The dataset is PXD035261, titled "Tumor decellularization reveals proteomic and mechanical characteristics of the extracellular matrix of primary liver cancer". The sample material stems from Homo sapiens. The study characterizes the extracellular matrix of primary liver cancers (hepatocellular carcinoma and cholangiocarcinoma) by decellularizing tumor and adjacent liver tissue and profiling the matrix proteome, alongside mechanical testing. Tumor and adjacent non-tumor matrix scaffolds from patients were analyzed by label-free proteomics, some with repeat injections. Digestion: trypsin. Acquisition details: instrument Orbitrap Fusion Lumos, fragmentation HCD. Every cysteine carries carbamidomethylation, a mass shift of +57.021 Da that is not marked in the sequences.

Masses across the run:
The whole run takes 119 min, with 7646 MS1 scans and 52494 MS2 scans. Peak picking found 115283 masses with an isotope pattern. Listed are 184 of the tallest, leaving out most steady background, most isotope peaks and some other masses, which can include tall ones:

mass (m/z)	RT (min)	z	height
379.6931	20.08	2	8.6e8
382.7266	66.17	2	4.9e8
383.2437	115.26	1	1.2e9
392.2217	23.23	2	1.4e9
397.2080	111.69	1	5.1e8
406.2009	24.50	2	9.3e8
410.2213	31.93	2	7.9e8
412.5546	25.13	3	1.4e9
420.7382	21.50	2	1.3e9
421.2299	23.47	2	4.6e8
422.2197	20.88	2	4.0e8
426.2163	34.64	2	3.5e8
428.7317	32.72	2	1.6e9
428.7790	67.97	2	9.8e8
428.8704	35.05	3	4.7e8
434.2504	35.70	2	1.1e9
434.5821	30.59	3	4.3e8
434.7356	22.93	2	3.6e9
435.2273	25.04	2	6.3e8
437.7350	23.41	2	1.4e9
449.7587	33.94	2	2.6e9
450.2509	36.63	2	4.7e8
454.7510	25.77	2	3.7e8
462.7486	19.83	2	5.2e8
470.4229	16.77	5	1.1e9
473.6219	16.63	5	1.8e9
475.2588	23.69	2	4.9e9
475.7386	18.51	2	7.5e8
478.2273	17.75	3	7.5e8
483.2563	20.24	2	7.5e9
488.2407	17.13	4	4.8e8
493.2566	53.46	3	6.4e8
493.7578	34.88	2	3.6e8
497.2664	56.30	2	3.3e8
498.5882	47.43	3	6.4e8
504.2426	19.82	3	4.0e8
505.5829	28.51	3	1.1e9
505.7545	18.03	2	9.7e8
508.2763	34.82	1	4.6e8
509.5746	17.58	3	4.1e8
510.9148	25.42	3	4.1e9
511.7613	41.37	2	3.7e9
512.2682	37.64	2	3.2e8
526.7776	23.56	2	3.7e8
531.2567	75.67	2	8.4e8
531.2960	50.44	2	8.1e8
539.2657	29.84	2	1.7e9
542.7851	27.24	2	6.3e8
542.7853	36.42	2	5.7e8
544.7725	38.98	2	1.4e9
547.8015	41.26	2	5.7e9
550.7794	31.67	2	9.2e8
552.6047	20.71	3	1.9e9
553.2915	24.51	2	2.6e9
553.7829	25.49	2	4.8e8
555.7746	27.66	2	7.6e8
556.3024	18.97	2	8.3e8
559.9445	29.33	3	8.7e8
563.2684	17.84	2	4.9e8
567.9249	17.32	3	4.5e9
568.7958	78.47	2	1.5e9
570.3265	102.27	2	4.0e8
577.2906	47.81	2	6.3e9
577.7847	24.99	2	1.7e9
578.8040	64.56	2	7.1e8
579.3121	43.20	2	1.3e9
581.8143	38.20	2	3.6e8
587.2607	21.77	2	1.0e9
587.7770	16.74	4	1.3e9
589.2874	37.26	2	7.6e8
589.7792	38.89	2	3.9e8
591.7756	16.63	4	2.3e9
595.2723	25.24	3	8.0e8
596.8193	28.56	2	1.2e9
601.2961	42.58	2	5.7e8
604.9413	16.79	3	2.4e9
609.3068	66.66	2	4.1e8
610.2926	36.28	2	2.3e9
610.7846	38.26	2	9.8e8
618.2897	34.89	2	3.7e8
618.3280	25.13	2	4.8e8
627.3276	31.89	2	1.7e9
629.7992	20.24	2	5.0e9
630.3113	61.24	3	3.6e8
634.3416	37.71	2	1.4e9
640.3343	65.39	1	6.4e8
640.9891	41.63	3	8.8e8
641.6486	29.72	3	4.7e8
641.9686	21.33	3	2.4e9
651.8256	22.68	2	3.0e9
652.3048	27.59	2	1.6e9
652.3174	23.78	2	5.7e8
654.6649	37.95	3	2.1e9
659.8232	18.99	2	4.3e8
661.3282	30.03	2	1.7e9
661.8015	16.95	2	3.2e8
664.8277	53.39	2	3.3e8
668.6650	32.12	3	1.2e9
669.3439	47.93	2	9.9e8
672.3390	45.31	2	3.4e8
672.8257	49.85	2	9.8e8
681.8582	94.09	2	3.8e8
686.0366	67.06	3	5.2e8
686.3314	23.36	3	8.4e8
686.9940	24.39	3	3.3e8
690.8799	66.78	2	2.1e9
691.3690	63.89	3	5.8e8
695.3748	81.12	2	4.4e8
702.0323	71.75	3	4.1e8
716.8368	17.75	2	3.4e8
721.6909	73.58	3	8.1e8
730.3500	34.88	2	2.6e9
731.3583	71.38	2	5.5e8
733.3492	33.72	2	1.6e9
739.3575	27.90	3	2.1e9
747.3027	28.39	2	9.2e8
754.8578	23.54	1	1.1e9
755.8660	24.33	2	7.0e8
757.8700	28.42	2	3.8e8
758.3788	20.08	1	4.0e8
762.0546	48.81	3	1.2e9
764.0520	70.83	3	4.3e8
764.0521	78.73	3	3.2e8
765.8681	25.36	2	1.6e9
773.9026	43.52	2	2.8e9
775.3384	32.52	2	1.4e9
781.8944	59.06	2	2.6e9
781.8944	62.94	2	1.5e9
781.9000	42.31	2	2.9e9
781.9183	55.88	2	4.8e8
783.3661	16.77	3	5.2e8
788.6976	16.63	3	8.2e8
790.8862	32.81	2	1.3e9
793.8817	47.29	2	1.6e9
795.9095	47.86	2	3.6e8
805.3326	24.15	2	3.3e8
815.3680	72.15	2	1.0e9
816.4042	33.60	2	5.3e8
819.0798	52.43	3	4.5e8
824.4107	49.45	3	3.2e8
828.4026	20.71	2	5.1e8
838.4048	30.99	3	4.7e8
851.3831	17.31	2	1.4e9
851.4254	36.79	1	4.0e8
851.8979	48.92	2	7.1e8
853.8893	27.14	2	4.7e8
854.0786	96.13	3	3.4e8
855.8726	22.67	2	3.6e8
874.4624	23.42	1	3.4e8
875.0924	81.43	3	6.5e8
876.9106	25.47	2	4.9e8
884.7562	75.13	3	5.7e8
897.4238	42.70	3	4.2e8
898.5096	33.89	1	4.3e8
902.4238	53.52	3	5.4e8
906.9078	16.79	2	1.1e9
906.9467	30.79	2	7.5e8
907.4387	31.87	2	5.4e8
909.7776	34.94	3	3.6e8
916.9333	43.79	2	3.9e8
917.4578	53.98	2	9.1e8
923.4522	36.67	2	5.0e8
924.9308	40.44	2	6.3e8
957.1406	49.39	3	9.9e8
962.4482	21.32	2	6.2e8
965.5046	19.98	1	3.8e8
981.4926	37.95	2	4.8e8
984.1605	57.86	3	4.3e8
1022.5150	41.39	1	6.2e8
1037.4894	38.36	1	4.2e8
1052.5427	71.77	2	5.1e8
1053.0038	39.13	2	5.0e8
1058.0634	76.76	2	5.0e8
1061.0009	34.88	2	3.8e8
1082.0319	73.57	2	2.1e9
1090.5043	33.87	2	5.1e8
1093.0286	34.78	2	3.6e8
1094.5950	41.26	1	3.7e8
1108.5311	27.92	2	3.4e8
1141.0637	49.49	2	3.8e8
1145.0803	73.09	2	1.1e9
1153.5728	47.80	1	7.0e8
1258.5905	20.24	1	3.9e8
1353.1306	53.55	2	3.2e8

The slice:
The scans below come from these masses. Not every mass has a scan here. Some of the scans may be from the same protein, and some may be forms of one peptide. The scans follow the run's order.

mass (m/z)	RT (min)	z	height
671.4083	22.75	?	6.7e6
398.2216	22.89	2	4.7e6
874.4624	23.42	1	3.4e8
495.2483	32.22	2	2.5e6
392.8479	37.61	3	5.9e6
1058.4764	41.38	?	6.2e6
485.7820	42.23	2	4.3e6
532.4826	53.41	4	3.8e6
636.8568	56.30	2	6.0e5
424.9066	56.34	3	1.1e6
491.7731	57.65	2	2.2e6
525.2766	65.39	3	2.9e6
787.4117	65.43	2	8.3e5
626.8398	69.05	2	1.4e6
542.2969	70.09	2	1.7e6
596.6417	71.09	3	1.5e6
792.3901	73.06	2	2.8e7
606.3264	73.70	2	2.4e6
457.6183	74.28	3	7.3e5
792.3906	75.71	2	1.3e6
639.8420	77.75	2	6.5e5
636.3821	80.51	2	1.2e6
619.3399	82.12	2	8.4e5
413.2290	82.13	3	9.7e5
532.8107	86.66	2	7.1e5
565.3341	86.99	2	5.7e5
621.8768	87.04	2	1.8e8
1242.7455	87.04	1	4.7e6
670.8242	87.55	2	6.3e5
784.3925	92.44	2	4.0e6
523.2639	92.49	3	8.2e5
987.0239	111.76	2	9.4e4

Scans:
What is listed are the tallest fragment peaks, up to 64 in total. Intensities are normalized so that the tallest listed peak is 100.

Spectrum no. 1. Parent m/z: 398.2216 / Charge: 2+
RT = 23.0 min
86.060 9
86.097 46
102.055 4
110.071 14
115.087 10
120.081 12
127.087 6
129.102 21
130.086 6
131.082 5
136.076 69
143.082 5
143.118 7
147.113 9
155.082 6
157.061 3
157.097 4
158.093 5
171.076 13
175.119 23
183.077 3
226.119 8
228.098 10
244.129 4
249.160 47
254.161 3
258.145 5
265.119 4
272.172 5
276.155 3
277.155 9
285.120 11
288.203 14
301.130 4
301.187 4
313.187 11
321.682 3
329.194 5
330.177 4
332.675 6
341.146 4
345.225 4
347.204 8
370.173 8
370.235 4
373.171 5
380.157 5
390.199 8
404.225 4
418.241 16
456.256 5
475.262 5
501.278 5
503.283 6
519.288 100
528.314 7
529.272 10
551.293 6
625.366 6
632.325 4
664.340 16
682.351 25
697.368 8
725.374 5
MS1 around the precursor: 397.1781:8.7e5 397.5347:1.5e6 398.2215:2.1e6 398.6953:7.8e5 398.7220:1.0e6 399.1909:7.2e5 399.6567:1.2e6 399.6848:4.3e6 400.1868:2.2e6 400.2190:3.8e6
What each peak is: 175.119 y(1), 347.204 y(3), 418.241 y(4), 519.288 y(5), 682.351 y(6), 277.155 b(2), 158.093 y(1)-NH3, 329.194 y(3)-H2O, 330.177 y(3)-NH3, 501.278 y(5)-H2O, 664.340 y(6)-H2O, 332.675 y(6)-H2O(2+), 249.160 a(2), 226.119 internal ATA-H2O, 244.129 internal ATA, 265.119 internal YT, 86.097 imm L/I, 136.076 imm Y
Interpretation: LYTATAR - 99%
Protein: Fibroblast growth factor 23 (FGF23, Q9GZV9)

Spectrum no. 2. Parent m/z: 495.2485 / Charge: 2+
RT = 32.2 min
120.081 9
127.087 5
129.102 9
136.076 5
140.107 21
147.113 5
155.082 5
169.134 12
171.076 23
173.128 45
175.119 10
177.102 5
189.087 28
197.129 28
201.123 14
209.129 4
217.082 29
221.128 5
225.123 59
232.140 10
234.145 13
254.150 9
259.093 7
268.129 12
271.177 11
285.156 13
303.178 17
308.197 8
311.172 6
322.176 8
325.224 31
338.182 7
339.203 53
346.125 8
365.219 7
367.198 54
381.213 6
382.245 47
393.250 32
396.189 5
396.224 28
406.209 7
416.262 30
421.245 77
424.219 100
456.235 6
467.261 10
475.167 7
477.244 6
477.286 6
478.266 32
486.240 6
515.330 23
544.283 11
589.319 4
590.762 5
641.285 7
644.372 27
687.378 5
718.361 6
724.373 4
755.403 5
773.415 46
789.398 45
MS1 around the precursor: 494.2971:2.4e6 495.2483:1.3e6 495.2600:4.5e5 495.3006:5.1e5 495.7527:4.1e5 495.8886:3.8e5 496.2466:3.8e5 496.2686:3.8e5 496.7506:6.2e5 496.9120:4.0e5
What each peak is: 175.119 y(1), 232.140 y(2), 303.178 y(3), 416.262 y(4), 515.330 y(5), 644.372 y(6), 773.415 y(7), 217.082 b(2), 346.125 b(3), 475.167 b(4), 755.403 y(7)-H2O, 189.087 a(2), 486.240 p-H2O(2+)
Interpretation: SEEEVLAGR - 99%
Protein: ADAMTS-like protein 1 (ADAMTSL1, Q8N6G6)

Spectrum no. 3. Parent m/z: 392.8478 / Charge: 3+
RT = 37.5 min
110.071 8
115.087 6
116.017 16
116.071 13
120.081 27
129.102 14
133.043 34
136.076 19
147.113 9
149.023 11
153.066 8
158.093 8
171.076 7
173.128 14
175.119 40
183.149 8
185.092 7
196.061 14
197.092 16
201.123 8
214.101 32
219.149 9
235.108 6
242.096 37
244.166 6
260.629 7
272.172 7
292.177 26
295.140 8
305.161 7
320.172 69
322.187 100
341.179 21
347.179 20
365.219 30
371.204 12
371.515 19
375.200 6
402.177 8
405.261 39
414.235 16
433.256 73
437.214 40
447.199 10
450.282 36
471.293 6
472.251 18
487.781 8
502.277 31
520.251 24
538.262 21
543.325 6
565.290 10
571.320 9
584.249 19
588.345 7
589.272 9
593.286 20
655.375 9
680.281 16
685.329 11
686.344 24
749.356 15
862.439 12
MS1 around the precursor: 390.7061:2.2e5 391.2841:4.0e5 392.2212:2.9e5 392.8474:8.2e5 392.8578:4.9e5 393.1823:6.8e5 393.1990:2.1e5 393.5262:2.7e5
What each peak is: 175.119 y(1), 322.187 y(2), 437.214 y(3), 584.249 y(4), 320.172 b(2), 433.256 b(3), 593.286 b(4), 158.093 y(1)-NH3, 305.161 y(2)-NH3, 520.251 y(4)-CH4SO, 680.281 y(5)-CH4SO, 292.177 a(2), 405.261 a(3), 565.290 a(4), 371.515 p-CH4SO(3+), 120.081 imm F, 133.043 imm C(cam), 136.076 imm Y
Interpretation: RYLCM[Oxidation]DFR - 99%
Protein: Fibroblast growth factor 23 (FGF23, Q9GZV9)

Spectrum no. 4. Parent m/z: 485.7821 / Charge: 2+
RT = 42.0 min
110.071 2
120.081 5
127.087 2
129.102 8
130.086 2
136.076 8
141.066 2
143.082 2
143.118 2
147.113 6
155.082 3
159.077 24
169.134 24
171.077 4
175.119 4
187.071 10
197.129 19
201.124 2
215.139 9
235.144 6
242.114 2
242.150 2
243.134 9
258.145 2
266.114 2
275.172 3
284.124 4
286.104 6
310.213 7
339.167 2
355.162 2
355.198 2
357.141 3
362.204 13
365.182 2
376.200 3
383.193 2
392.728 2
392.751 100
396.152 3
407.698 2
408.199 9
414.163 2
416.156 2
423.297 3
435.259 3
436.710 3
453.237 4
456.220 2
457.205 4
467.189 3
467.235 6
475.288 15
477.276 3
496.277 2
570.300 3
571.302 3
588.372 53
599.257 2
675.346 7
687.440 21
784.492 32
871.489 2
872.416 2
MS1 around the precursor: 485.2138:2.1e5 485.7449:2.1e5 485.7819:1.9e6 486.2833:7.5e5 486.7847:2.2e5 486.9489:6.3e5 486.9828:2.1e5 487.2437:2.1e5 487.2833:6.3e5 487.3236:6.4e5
What each peak is: 147.113 y(1), 275.172 y(2), 362.204 y(3), 475.288 y(4), 588.372 y(5), 687.440 y(6), 784.492 y(7), 392.751 y(7)(2+), 187.071 b(2), 284.124 b(3), 383.193 b(4), 496.277 b(5), 129.102 y(1)-H2O, 130.086 y(1)-NH3, 258.145 y(2)-NH3, 266.114 b(3)-H2O, 365.182 b(4)-H2O, 159.077 a(2), 355.198 a(4), 169.134 internal PV-CO, 197.129 internal PV, 201.124 internal IS, 310.213 internal PVL, 423.297 internal PVLI
Interpretation: DAPVLISQK - 99%
Protein: Complement component C9 (C9, P02748)

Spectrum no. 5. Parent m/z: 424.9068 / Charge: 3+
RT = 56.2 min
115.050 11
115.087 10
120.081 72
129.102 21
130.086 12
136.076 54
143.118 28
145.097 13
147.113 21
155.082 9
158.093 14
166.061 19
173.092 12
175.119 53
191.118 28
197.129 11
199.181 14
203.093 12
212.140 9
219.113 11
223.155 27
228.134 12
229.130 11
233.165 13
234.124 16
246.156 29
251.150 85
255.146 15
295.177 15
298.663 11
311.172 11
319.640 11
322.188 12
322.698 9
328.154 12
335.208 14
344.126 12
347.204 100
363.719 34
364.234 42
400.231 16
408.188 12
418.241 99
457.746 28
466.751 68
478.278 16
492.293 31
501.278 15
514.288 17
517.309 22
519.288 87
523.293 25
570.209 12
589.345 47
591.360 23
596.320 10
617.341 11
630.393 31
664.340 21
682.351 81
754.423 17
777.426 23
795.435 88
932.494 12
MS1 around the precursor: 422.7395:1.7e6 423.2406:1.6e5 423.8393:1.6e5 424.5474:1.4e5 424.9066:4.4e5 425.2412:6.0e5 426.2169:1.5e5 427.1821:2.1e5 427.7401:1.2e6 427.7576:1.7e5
Relative to scan 1, this peptide measures about 477.27 Da heavier. Shared peaks include that scan's y(1), y(3), y(4), y(5) and y(6). Moved by the same mass: scan 1's b(2) to 754.423 (b(7) here).
What each peak is: 175.119 y(1), 246.156 y(2), 347.204 y(3), 418.241 y(4), 519.288 y(5), 682.351 y(6), 795.435 y(7), 932.494 y(8), 466.751 y(8)(2+), 523.293 y(9)(2+), 115.050 b(2), 228.134 b(3), 478.278 b(5), 591.360 b(6), 754.423 b(7), 514.288 b(10)(2+), 158.093 y(1)-NH3, 229.130 y(2)-NH3, 400.231 y(4)-H2O, 501.278 y(5)-H2O, 664.340 y(6)-H2O, 777.426 y(7)-H2O, 457.746 y(8)-H2O(2+), 145.097 internal TA-CO, 155.082 internal TA-H2O, 173.092 internal TA, 223.155 internal IH-CO, 251.150 internal IH, 364.234 internal LIH, 136.076 imm Y
Interpretation: GGLIHLYTATAR - 99%
Protein: Fibroblast growth factor 23 (FGF23, Q9GZV9)

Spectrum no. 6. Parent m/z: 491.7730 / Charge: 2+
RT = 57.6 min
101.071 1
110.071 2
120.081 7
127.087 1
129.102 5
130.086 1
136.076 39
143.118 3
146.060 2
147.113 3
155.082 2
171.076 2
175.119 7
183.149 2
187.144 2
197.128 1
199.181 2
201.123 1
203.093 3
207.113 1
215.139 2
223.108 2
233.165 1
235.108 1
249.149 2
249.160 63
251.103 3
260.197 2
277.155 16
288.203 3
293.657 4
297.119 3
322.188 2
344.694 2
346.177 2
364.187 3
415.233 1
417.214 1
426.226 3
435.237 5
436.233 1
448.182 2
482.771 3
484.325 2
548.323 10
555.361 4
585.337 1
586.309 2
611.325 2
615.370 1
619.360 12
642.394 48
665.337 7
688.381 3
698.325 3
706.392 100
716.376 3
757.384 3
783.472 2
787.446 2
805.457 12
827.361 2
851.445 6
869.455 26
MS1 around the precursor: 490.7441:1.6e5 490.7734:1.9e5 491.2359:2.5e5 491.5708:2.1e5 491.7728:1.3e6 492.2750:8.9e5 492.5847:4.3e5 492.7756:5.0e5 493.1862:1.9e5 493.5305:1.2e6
What each peak is: 175.119 y(1), 288.203 y(2), 435.237 y(3), 548.323 y(4), 619.360 y(5), 706.392 y(6), 869.455 y(7), 277.155 b(2), 364.187 b(3), 484.325 y(4)-CH4SO, 555.361 y(5)-CH4SO, 642.394 y(6)-CH4SO, 688.381 y(6)-H2O, 344.694 y(6)-H2O(2+), 805.457 y(7)-CH4SO, 851.445 y(7)-H2O, 426.226 y(7)-H2O(2+), 346.177 b(3)-H2O, 417.214 b(4)-H2O, 249.160 a(2), 482.771 p-H2O(2+), 223.108 internal YS-CO, 251.103 internal YS, 136.076 imm Y
Interpretation: IYSALM[Oxidation]IR - 99%
Protein: Fibroblast growth factor 23 (FGF23, Q9GZV9)

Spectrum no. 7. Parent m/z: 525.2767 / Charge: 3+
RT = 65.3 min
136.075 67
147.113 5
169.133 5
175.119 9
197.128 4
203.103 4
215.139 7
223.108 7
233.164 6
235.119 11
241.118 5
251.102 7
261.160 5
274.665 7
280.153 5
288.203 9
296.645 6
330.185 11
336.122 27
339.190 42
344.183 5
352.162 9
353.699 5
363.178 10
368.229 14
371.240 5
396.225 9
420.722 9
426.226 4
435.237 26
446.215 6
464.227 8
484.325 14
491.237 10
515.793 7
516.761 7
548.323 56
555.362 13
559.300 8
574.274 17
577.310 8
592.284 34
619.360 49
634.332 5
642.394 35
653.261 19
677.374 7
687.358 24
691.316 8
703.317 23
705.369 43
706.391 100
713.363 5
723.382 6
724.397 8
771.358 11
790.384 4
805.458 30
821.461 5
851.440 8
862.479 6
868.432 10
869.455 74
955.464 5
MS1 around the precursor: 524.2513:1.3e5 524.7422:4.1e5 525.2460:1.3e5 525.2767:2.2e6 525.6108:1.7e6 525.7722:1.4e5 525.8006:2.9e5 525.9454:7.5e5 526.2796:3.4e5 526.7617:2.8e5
Against scan 6, the neutral mass is about 591.28 Da heavier. Shared peaks include that scan's y(1), y(2), y(3), y(4), y(5), y(6) and y(7). Shifted by that mass: scan 6's b(2) to 868.432 (b(8) here), b(3) to 955.464 (b(9) here).
What each peak is: 175.119 y(1), 288.203 y(2), 435.237 y(3), 548.323 y(4), 274.665 y(4)(2+), 619.360 y(5), 706.391 y(6), 353.699 y(6)(2+), 869.455 y(7), 723.382 y(12)(2+), 363.178 b(4), 491.237 b(5), 592.284 b(6), 296.645 b(6)(2+), 705.369 b(7), 868.432 b(8), 955.464 b(9), 371.240 y(3)-CH4SO, 484.325 y(4)-CH4SO, 555.362 y(5)-CH4SO, 642.394 y(6)-CH4SO, 805.458 y(7)-CH4SO, 851.440 y(7)-H2O, 426.226 y(7)-H2O(2+), 574.274 b(6)-H2O, 687.358 b(7)-H2O, 344.183 b(7)-H2O(2+), 677.374 a(7), 197.128 internal TI-H2O, 215.139 internal TI, 223.108 internal YS-CO, 235.119 internal PH, 251.102 internal YS, 464.227 internal PHQT, 577.310 internal PHQTI, 136.075 imm Y
Interpretation: GAPHQTIYSALM[Oxidation]IR - 99%
Protein: Fibroblast growth factor 23 (FGF23, Q9GZV9)

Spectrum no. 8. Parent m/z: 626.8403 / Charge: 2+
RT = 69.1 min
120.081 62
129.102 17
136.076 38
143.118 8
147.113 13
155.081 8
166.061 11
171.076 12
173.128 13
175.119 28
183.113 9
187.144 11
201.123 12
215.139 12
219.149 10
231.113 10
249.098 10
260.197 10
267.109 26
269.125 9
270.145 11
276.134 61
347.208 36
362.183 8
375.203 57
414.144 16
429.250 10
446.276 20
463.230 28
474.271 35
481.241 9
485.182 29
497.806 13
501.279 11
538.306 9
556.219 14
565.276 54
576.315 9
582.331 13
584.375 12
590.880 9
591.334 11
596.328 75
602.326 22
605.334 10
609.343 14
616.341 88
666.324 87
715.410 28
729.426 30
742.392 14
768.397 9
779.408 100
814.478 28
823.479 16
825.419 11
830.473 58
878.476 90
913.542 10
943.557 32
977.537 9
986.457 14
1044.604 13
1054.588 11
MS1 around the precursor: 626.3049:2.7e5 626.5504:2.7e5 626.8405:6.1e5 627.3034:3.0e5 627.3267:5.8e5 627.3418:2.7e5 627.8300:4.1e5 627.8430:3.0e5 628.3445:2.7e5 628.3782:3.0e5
What each peak is: 175.119 y(1), 565.276 y(5), 666.324 y(6), 779.408 y(7), 878.476 y(8), 977.537 y(9), 276.134 b(3), 375.203 b(4), 474.271 b(5), 501.279 y(5)-CH4SO, 602.326 y(6)-CH4SO, 715.410 y(7)-CH4SO, 814.478 y(8)-CH4SO, 913.542 y(9)-CH4SO, 347.208 a(4), 446.276 a(5), 120.081 imm F
Interpretation: AGFVVITGVM[Oxidation]SR - 99%
Protein: Fibroblast growth factor 23 (FGF23, Q9GZV9)

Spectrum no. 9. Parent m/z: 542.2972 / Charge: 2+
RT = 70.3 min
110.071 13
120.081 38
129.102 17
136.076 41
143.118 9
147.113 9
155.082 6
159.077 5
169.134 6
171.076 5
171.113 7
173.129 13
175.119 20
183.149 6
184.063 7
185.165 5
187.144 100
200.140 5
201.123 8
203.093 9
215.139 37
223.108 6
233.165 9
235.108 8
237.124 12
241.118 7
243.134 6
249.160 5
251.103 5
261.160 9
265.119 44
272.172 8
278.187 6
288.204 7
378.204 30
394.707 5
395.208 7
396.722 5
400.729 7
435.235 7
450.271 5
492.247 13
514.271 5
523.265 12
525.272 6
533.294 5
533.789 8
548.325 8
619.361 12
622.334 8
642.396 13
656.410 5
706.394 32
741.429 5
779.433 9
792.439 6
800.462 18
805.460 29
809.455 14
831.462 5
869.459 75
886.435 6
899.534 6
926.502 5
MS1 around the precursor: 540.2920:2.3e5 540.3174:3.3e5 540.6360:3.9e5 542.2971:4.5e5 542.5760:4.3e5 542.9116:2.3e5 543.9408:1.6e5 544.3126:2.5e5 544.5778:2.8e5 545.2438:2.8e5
Relative to scan 6, the neutral mass is about 101.05 Da heavier. Recurring here: that scan's y(1), y(2), y(3), y(4), y(5), y(6) and y(7). Moved by the same mass: that scan's b(2) to 378.204 (b(3) here).
What each peak is: 175.119 y(1), 288.204 y(2), 435.235 y(3), 548.325 y(4), 619.361 y(5), 706.394 y(6), 869.459 y(7), 215.139 b(2), 378.204 b(3), 642.396 y(6)-CH4SO, 805.460 y(7)-CH4SO, 187.144 a(2), 533.294 p-H2O(2+), 533.789 p-NH3(2+), 159.077 internal SA, 223.108 internal YS-CO, 251.103 internal YS, 136.076 imm Y
Interpretation: TIYSALM[Oxidation]IR - 99%
Protein: Fibroblast growth factor 23 (FGF23, Q9GZV9)

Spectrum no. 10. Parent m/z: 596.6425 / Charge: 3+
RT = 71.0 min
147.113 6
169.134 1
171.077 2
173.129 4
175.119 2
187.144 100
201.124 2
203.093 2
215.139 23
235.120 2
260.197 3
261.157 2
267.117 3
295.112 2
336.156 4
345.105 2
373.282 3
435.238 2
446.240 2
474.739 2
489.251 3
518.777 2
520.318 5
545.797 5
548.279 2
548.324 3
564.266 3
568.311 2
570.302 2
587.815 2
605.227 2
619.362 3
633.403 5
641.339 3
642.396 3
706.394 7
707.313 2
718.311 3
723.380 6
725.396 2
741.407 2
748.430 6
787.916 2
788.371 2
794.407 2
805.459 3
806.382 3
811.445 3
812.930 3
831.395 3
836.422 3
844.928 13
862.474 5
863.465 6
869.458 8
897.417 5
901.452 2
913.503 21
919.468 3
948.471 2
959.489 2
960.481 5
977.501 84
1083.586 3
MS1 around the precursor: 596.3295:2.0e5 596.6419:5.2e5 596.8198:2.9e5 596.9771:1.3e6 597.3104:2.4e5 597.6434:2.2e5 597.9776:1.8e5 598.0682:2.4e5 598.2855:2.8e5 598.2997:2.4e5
Relative to scan 7, the neutral mass is about 214.10 Da heavier. Recurring here: that scan's y(1), y(3), y(4), y(5), y(6), y(7) and y(12)(2+). Shifted by that mass: that scan's b(6) to 806.382 (b(8) here), b(7) to 919.468 (b(9) here).
What each peak is: 175.119 y(1), 435.238 y(3), 548.324 y(4), 619.362 y(5), 706.394 y(6), 869.458 y(7), 1083.586 y(9), 723.380 y(12)(2+), 844.928 y(15)(2+), 806.382 b(8), 919.468 b(9), 642.396 y(6)-CH4SO, 805.459 y(7)-CH4SO, 812.930 y(15)-CH4SO(2+), 836.422 y(15)-NH3(2+), 788.371 b(8)-H2O, 901.452 b(9)-H2O
Interpretation: VDGAPHQTIYSALM[Oxidation]IR - 90%
Protein: Fibroblast growth factor 23 (FGF23, Q9GZV9)

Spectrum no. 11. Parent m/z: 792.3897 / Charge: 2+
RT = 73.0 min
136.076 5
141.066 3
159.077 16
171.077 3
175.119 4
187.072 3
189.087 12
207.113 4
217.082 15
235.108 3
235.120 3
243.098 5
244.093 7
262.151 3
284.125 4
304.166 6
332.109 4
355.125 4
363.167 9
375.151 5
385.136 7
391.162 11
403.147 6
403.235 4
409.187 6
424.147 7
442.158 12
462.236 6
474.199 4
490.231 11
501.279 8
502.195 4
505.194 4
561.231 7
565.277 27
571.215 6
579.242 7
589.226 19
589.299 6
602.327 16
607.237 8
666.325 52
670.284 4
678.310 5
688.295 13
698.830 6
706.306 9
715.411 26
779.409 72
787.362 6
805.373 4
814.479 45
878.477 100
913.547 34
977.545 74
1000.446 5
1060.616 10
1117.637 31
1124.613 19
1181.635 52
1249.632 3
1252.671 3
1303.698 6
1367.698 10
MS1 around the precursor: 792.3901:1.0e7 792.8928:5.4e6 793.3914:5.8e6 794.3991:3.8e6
Relative to scan 8, the neutral mass is about 331.10 Da heavier. The peaks in common include that scan's y(1), y(5), y(6), y(7), y(8) and y(9). Moved by the same mass: that scan's b(3) to 607.237 (b(6) here), b(4) to 706.306 (b(7) here), b(5) to 805.373 (b(8) here).
What each peak is: 175.119 y(1), 262.151 y(2), 409.187 y(3), 565.277 y(5), 666.325 y(6), 779.409 y(7), 878.477 y(8), 977.545 y(9), 1124.613 y(10), 1181.635 y(11), 1252.671 y(12), 1367.698 y(13), 217.082 b(2), 332.109 b(3), 403.147 b(4), 607.237 b(6), 706.306 b(7), 805.373 b(8), 501.279 y(5)-CH4SO, 602.327 y(6)-CH4SO, 715.411 y(7)-CH4SO, 814.479 y(8)-CH4SO, 913.547 y(9)-CH4SO, 1060.616 y(10)-CH4SO, 1117.637 y(11)-CH4SO, 1303.698 y(13)-CH4SO, 385.136 b(4)-H2O, 442.158 b(5)-H2O, 589.226 b(6)-H2O, 688.295 b(7)-H2O, 787.362 b(8)-H2O, 189.087 a(2), 375.151 a(4), 579.242 a(6), 678.310 a(7), 141.066 internal TG-H2O, 159.077 internal TG, 187.072 internal DA, 244.093 internal DAG, 304.166 internal GFV, 391.162 internal DAGF, 403.235 internal GFVV
Interpretation: SEDAGFVVITGVM[Oxidation]SR - 99%
Protein: Fibroblast growth factor 23 (FGF23, Q9GZV9)

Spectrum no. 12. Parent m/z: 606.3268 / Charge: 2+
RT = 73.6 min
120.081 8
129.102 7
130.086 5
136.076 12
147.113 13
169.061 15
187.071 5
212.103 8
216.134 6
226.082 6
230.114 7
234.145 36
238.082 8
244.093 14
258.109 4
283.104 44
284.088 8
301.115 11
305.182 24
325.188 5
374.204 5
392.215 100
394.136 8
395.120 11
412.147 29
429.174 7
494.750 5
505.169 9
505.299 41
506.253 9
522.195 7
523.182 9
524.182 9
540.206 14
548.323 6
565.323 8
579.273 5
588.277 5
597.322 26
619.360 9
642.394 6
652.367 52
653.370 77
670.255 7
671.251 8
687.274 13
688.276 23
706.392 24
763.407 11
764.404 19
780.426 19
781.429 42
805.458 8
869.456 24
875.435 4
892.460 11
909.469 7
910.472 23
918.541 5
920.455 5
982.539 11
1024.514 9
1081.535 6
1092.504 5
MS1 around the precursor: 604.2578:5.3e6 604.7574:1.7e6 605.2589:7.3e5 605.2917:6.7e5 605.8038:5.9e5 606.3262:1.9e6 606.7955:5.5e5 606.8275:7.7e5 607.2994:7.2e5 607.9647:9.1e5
Compared with scan 9, the neutral mass is about 128.06 Da heavier. Shared peaks include that scan's y(4), y(5), y(6) and y(7).
What each peak is: 548.323 y(4), 619.360 y(5), 706.392 y(6), 869.456 y(7), 982.539 y(8), 230.114 b(2), 642.394 y(6)-CH4SO, 805.458 y(7)-CH4SO, 918.541 y(8)-CH4SO, 212.103 b(2)-H2O, 325.188 b(3)-H2O, 597.322 p-H2O(2+), 136.076 imm Y
Interpretation: QTIYSALM[Oxidation]IR - 85% / none of these - 15%
Protein: Fibroblast growth factor 23 (FGF23, Q9GZV9)

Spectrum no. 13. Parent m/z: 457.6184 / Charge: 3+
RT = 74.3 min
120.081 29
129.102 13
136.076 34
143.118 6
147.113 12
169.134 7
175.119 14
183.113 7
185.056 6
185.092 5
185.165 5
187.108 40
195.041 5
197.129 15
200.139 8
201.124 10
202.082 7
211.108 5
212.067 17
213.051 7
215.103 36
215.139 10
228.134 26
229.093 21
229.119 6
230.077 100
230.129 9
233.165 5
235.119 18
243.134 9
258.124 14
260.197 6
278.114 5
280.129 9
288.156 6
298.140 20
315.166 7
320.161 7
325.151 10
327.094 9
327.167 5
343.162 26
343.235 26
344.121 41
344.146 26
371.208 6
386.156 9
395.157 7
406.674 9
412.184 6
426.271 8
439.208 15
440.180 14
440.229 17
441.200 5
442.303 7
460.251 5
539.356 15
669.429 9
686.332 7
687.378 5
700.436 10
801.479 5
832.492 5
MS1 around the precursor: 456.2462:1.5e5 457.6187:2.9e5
What each peak is: 147.113 y(1), 343.235 y(3), 442.303 y(4), 669.429 y(6), 832.492 y(7), 426.271 b(4), 539.356 b(5), 129.102 y(1)-H2O, 136.076 imm Y
Interpretation: KLSPIYNLVPVK - 85% / none of these - 15%
Protein: Complement component C9 (C9, P02748)

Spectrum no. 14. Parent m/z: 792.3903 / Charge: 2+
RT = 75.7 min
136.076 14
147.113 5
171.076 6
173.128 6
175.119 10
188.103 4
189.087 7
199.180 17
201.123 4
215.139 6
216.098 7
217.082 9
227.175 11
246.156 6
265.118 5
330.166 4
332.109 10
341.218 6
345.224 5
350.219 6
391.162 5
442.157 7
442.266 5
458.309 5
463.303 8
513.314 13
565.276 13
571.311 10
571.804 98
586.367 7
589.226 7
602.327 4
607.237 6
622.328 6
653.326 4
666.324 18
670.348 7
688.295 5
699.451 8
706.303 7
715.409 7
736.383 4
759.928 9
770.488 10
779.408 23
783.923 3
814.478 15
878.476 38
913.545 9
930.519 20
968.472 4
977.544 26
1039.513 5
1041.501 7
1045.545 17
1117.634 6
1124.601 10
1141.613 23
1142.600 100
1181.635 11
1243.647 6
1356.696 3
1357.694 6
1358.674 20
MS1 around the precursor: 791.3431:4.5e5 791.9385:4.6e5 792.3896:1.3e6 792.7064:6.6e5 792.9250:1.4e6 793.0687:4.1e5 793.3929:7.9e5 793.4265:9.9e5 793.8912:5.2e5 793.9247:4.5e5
The same precursor as scan 11, but 3 min later. Shared peaks include scan 11's b(7), y(1), y(5), y(6), y(7), y(8), y(9) and y(11).
What each peak is: 175.119 y(1), 565.276 y(5), 666.324 y(6), 779.408 y(7), 878.476 y(8), 977.544 y(9), 1181.635 y(11), 217.082 b(2), 332.109 b(3), 607.237 b(6), 706.303 b(7), 602.327 y(6)-CH4SO, 715.409 y(7)-CH4SO, 814.478 y(8)-CH4SO, 913.545 y(9)-CH4SO, 1117.634 y(11)-CH4SO, 442.157 b(5)-H2O, 589.226 b(6)-H2O, 688.295 b(7)-H2O, 189.087 a(2), 391.162 internal DAGF
Interpretation: SEDAGFVVITGVM[Oxidation]SR - 99%
Protein: Fibroblast growth factor 23 (FGF23, Q9GZV9)
Probable second peptide in the scan: ILNTPNCALQIVAR, 2+, precursor 791.94. Ions: 227.175 b(2), 246.156 y(2), 341.218 b(3), 345.224 y(3), 442.266 b(4), 458.309 y(4), 586.367 y(5), 699.451 y(6), 770.488 y(7), 930.519 y(8), 1141.613 y(10)

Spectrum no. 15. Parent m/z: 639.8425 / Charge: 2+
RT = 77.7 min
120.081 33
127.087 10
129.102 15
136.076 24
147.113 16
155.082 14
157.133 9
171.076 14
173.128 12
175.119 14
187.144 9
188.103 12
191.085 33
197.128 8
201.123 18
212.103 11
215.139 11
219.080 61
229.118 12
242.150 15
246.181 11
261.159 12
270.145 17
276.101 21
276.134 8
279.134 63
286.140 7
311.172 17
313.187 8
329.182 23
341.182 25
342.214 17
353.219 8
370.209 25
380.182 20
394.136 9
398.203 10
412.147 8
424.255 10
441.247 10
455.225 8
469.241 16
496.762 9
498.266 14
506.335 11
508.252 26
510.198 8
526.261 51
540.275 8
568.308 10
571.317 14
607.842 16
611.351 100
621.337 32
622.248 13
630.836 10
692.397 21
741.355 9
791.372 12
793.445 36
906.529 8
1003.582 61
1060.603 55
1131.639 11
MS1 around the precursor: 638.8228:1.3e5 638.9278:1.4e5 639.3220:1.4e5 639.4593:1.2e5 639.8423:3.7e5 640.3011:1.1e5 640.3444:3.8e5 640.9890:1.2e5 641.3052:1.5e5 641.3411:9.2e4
What each peak is: 147.113 y(1), 246.181 y(2), 506.335 y(4), 692.397 y(6), 793.445 y(7), 906.529 y(8), 1003.582 y(9), 1060.603 y(10), 1131.639 y(11), 219.080 b(2), 276.101 b(3), 129.102 y(1)-H2O, 155.082 b(2)-CH4SO, 212.103 b(3)-CH4SO, 191.085 a(2), 607.842 p-CH4SO(2+), 630.836 p-H2O(2+), 120.081 imm F
Interpretation: M[Oxidation]AGPLTADFIVK - 99%
Protein: ADAMTS-like protein 1 (ADAMTSL1, Q8N6G6)

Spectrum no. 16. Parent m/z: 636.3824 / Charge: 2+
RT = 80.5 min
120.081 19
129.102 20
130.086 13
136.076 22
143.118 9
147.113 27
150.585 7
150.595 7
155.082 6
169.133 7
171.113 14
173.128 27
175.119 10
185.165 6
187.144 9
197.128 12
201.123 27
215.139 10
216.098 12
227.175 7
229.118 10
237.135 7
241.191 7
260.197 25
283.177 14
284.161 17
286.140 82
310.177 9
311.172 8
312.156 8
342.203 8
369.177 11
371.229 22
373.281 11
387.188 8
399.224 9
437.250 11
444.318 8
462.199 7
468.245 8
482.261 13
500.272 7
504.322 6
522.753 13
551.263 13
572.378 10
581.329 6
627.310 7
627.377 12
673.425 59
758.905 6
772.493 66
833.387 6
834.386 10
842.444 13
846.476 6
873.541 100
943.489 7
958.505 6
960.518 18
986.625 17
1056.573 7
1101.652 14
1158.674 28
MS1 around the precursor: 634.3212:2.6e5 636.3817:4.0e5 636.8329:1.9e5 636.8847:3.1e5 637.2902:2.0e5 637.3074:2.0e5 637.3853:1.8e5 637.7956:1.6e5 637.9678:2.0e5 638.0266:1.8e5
What each peak is: 147.113 y(1), 260.197 y(2), 373.281 y(3), 444.318 y(4), 572.378 y(5), 673.425 y(6), 772.493 y(7), 873.541 y(8), 986.625 y(9), 1101.652 y(10), 1158.674 y(11), 171.113 b(2), 286.140 b(3), 399.224 b(4), 500.272 b(5), 129.102 y(1)-H2O, 130.086 y(1)-NH3, 482.261 b(5)-H2O, 581.329 b(6)-H2O, 143.118 a(2), 371.229 a(4), 627.377 p-H2O(2+), 173.128 internal TV-CO, 187.144 internal LT-CO, 197.128 internal LT-H2O, 201.123 internal TV, 215.139 internal LT, 227.175 internal IL, 229.118 internal N[Deamidated]L, 387.188 internal GN[Deamidated]LT
Interpretation: LGN[Deamidated]LTVTQAILK - 99%
Protein: Metalloreductase STEAP4 (STEAP4, Q687X5)

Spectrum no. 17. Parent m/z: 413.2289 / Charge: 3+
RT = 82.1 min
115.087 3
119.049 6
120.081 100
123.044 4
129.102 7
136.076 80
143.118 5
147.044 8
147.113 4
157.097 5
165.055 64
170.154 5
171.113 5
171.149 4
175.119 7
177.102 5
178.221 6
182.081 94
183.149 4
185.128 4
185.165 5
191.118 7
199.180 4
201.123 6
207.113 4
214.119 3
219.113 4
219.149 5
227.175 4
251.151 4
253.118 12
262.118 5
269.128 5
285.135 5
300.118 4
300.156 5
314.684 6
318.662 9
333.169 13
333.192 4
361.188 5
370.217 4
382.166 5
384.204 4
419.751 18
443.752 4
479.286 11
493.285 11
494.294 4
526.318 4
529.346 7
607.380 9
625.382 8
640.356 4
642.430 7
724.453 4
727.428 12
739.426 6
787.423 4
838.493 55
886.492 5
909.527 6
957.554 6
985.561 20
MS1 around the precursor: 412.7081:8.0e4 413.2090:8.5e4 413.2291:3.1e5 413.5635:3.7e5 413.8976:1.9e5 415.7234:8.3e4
What each peak is: 182.081 y(1), 253.118 y(2), 526.318 b(4), 625.382 b(5), 724.453 b(6), 838.493 b(8), 419.751 b(8)(2+), 985.561 b(9), 493.285 b(9)(2+), 129.102 internal VG-CO, 157.097 internal VG, 191.118 internal FA-CO, 214.119 internal VGG, 219.113 internal FA, 251.151 internal LH, 262.118 internal GGF, 285.135 internal HF, 361.188 internal VGGF, 384.204 internal HFV, 120.081 imm F, 136.076 imm Y
Interpretation: KLHFVVGGFAY - 99%
Protein: ADAMTS-like protein 1 (ADAMTSL1, Q8N6G6)

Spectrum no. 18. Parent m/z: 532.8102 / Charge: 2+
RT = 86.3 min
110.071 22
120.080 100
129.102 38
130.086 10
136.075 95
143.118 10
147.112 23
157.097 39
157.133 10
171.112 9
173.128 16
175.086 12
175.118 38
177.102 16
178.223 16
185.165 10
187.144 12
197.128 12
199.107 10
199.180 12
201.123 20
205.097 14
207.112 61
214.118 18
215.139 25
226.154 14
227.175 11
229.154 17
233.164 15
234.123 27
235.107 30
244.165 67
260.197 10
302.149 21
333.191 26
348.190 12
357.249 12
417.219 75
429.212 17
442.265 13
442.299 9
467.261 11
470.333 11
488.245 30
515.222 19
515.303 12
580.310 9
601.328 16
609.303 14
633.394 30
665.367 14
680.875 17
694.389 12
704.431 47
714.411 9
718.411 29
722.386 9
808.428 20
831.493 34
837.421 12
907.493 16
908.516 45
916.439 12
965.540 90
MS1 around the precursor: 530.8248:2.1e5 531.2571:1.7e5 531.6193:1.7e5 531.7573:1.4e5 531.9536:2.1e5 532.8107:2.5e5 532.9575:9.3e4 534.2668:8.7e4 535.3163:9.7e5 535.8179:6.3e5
What each peak is: 147.112 y(1), 244.165 y(2), 357.249 y(3), 470.333 y(4), 633.394 y(5), 704.431 y(6), 908.516 y(8), 965.540 y(9), 157.097 b(2), 214.118 b(3), 130.086 y(1)-NH3, 226.154 y(2)-H2O, 129.102 a(2), 177.102 internal GF-CO, 199.180 internal LL-CO, 205.097 internal GF, 207.112 internal AY-CO, 227.175 internal LL, 235.107 internal AY, 348.190 internal AYL, 120.080 imm F, 136.075 imm Y
Interpretation: VGGFAYLLPK - 99%
Protein: ADAMTS-like protein 1 (ADAMTSL1, Q8N6G6)

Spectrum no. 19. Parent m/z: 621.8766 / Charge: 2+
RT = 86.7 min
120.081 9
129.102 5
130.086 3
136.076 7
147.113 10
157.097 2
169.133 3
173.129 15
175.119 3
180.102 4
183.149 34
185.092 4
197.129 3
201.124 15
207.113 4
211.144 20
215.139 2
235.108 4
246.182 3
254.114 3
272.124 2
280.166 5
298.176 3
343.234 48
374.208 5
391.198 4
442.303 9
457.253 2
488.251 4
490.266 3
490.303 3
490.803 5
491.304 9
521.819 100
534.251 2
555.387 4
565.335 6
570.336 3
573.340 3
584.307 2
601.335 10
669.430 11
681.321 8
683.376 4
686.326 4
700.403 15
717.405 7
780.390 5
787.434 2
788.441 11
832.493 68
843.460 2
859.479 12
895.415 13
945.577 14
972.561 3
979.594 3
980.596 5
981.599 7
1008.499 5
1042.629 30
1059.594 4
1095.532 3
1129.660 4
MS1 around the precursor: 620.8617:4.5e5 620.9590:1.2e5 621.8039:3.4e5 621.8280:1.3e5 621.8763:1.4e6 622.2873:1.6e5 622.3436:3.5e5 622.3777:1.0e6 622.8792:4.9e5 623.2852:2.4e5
Relative to scan 13, this peptide measures about 128.09 Da lighter. Recurring here: that scan's y(1), y(3), y(4), y(6) and y(7). Shifted by that mass: scan 13's b(4) to 298.176 (b(3) here).
What each peak is: 147.113 y(1), 246.182 y(2), 343.234 y(3), 442.303 y(4), 555.387 y(5), 669.430 y(6), 832.493 y(7), 945.577 y(8), 1042.629 y(9), 521.819 y(9)(2+), 1129.660 y(10), 565.335 y(10)(2+), 201.124 b(2), 298.176 b(3), 129.102 y(1)-H2O, 130.086 y(1)-NH3, 280.166 b(3)-H2O, 173.129 a(2), 157.097 internal SP-CO, 169.133 internal VP-CO, 183.149 internal PI-CO, 185.092 internal SP, 197.129 internal VP, 211.144 internal PI, 374.208 internal PIY, 391.198 internal IYN, 488.251 internal PIYN, 490.266 internal YNLV, 601.335 internal PIYNL, 700.403 internal PIYNLV, 136.076 imm Y
Interpretation: LSPIYNLVPVK - 99%
Protein: Complement component C9 (C9, P02748)

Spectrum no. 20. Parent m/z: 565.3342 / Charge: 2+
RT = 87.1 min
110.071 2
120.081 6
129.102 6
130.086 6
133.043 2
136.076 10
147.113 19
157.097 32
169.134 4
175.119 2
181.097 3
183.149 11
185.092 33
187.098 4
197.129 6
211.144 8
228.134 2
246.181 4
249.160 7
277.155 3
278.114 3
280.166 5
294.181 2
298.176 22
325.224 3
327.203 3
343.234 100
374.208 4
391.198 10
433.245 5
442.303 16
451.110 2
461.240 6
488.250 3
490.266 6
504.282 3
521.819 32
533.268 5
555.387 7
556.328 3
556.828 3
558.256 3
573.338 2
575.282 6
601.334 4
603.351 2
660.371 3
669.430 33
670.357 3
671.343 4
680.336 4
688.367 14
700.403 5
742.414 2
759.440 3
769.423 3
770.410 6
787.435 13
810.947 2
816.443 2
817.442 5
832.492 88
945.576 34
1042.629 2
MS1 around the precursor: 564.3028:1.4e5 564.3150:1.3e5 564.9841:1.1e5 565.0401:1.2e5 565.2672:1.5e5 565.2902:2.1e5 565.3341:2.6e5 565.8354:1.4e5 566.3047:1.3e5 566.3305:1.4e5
Relative to scan 19, the neutral mass is about 113.08 Da lighter. Shared peaks include that scan's y(3), y(4), y(5), y(6), y(7), y(8), y(9) and y(9)(2+). Shifted by that mass: scan 19's b(3) to 185.092 (b(2) here).
What each peak is: 147.113 y(1), 246.181 y(2), 343.234 y(3), 442.303 y(4), 555.387 y(5), 669.430 y(6), 832.492 y(7), 945.576 y(8), 1042.629 y(9), 521.819 y(9)(2+), 185.092 b(2), 298.176 b(3), 461.240 b(4), 575.282 b(5), 688.367 b(6), 787.435 b(7), 129.102 y(1)-H2O, 130.086 y(1)-NH3, 325.224 y(3)-H2O, 280.166 b(3)-H2O, 558.256 b(5)-NH3, 670.357 b(6)-H2O, 671.343 b(6)-NH3, 769.423 b(7)-H2O, 770.410 b(7)-NH3, 157.097 a(2), 433.245 a(4), 660.371 a(6), 759.440 a(7), 556.328 p-H2O(2+), 169.134 internal VP-CO, 183.149 internal PI-CO, 197.129 internal VP, 211.144 internal PI, 228.134 internal NL, 249.160 internal IY-CO, 277.155 internal IY, 278.114 internal YN, 327.203 internal NLV, 374.208 internal PIY, 391.198 internal IYN, 488.250 internal PIYN, 490.266 internal YNLV, 504.282 internal IYNL, 601.334 internal PIYNL, 700.403 internal PIYNLV, 136.076 imm Y, 556.828 p-H2O(2+) 13C
Interpretation: SPIYNLVPVK - 99%
Protein: Complement component C9 (C9, P02748)

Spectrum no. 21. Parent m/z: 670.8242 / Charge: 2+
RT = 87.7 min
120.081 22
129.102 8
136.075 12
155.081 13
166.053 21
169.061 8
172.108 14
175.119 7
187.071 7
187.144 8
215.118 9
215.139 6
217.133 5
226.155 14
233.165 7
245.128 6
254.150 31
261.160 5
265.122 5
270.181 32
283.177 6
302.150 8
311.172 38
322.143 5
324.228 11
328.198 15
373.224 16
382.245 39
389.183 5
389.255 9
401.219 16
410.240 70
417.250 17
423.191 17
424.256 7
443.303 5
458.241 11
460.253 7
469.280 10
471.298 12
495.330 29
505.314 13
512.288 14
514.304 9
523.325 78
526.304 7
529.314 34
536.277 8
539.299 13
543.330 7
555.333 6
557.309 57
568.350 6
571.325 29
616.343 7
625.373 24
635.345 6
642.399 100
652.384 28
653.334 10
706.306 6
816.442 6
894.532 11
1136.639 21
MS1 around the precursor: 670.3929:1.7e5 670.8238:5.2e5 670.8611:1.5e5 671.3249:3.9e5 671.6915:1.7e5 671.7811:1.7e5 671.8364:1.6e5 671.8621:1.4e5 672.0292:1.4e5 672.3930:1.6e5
Relative to scan 11, the neutral mass is about 243.13 Da lighter. Shared peaks include scan 11's b(7). Shifted by that mass: that scan's y(3) to 166.053 (y(1) here), y(5) to 322.143 (y(3) here), y(6) to 423.191 (y(4) here), y(7) to 536.277 (y(5) here), y(8) to 635.345 (y(6) here).
What each peak is: 166.053 y(1), 265.122 y(2), 322.143 y(3), 423.191 y(4), 536.277 y(5), 635.345 y(6), 706.306 b(7), 120.081 imm F
Interpretation: SEDAGFVVITGVM[Oxidation] - 85% / none of these - 15%
Protein: Fibroblast growth factor 23 (FGF23, Q9GZV9)

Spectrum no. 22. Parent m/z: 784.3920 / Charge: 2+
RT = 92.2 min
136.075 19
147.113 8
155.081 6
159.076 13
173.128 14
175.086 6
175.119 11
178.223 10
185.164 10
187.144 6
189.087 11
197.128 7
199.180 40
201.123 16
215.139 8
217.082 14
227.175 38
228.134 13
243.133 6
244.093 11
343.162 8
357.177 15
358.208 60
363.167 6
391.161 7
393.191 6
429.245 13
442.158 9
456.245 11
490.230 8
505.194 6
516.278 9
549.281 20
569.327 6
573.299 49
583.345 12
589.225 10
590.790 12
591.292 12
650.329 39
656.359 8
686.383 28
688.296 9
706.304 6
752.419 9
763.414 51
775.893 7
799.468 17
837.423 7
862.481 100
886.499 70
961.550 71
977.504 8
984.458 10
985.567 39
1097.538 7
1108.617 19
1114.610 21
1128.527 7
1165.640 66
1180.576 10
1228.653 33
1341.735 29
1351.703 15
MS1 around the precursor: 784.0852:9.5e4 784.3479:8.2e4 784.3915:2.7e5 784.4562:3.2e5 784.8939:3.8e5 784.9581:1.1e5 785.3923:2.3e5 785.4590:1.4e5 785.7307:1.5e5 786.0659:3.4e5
Against scan 11, this peptide measures about 16.00 Da lighter. Shared peaks include that scan's b(2), b(7) and y(1). Shifted by that mass: that scan's y(3) to 393.191, y(5) to 549.281, y(6) to 650.329, y(7) to 763.414, y(8) to 862.481.
What each peak is: 175.119 y(1), 393.191 y(3), 549.281 y(5), 650.329 y(6), 763.414 y(7), 862.481 y(8), 961.550 y(9), 1108.617 y(10), 1165.640 y(11), 1351.703 y(13), 217.082 b(2), 706.304 b(7), 442.158 b(5)-H2O, 589.225 b(6)-H2O, 688.296 b(7)-H2O, 189.087 a(2), 244.093 internal DAG, 391.161 internal DAGF
Interpretation: SEDAGFVVITGVMSR - 99%
Protein: Fibroblast growth factor 23 (FGF23, Q9GZV9)
Probable second peptide in the scan: LILNEVSLLGSAPGGK, 2+, precursor 784.46. Ions: 147.113 y(1), 227.175 b(2), 358.208 y(4), 429.245 y(5), 516.278 y(6), 573.299 y(7), 583.345 b(5), 686.383 y(8), 799.468 y(9), 886.499 y(10), 985.567 y(11), 1114.610 y(12), 1228.653 y(13), 1341.735 y(14)

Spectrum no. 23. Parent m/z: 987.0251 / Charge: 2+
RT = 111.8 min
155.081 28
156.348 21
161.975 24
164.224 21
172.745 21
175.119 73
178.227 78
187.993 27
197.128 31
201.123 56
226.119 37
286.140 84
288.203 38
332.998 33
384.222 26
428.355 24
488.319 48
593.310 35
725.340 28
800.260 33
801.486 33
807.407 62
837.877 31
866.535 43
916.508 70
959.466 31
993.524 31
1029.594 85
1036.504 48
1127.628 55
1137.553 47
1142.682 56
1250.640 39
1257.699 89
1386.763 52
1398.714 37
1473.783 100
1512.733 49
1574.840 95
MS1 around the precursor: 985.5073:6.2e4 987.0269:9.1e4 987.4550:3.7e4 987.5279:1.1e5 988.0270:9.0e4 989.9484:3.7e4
What each peak is: 175.119 y(1), 288.203 y(2), 488.319 y(4), 801.486 y(7), 916.508 y(8), 1029.594 y(9), 1142.682 y(10), 1257.699 y(11), 1386.763 y(12), 1473.783 y(13), 1574.840 y(14), 286.140 b(3), 201.123 internal SL
Interpretation: AVN[Deamidated]ITSEN[Deamidated]LIDDVVSLIR - 95%
Protein: Complement component C9 (C9, P02748)

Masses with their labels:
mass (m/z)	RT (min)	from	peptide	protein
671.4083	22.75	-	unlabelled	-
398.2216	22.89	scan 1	LYTATAR	FGF23
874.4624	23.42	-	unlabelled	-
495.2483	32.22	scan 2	SEEEVLAGR	ADAMTSL1
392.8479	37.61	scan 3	RYLCM[Oxidation]DFR	FGF23
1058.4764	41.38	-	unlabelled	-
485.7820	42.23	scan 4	DAPVLISQK	C9
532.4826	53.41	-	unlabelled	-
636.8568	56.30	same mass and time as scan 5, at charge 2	GGLIHLYTATAR	FGF23
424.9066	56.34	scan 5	GGLIHLYTATAR	FGF23
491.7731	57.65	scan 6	IYSALM[Oxidation]IR	FGF23
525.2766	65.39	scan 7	GAPHQTIYSALM[Oxidation]IR	FGF23
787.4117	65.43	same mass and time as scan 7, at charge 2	GAPHQTIYSALM[Oxidation]IR	FGF23
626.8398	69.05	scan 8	AGFVVITGVM[Oxidation]SR	FGF23
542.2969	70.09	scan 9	TIYSALM[Oxidation]IR	FGF23
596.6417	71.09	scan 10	VDGAPHQTIYSALM[Oxidation]IR	FGF23
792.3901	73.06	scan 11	SEDAGFVVITGVM[Oxidation]SR	FGF23
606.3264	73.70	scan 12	QTIYSALM[Oxidation]IR	FGF23
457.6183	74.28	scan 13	KLSPIYNLVPVK	C9
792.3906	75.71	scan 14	SEDAGFVVITGVM[Oxidation]SR	FGF23
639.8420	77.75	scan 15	M[Oxidation]AGPLTADFIVK	ADAMTSL1
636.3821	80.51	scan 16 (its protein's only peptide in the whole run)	LGN[Deamidated]LTVTQAILK	STEAP4 (rests on one peptide)
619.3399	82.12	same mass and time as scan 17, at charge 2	KLHFVVGGFAY	ADAMTSL1
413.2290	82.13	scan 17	KLHFVVGGFAY	ADAMTSL1
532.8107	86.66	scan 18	VGGFAYLLPK	ADAMTSL1
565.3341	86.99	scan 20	SPIYNLVPVK	C9
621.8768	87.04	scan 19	LSPIYNLVPVK	C9
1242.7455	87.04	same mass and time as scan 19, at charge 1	LSPIYNLVPVK	C9
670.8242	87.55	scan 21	SEDAGFVVITGVM[Oxidation]	FGF23
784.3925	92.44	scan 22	SEDAGFVVITGVMSR	FGF23
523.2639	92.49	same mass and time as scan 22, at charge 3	SEDAGFVVITGVMSR	FGF23
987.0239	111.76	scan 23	AVN[Deamidated]ITSEN[Deamidated]LIDDVVSLIR	C9

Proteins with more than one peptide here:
- Scans 1, 3, 5, 6, 7, 8, 9, 10, 11, 12, 14, 21 and 22: 11 peptides of Fibroblast growth factor 23 (FGF23, Q9GZV9). These scans cover residues 37-48 and 61-99 of its 251 residues.
- Scans 2, 15, 17 and 18: 4 peptides of ADAMTS-like protein 1 (ADAMTSL1, Q8N6G6). These scans cover residues 267-278, 878-892 and 976-984 of its 1762 residues.
- Scans 4, 13, 19, 20 and 23: 5 peptides of Complement component C9 (C9, P02748). These scans cover residues 413-430 and 464-483 of its 559 residues.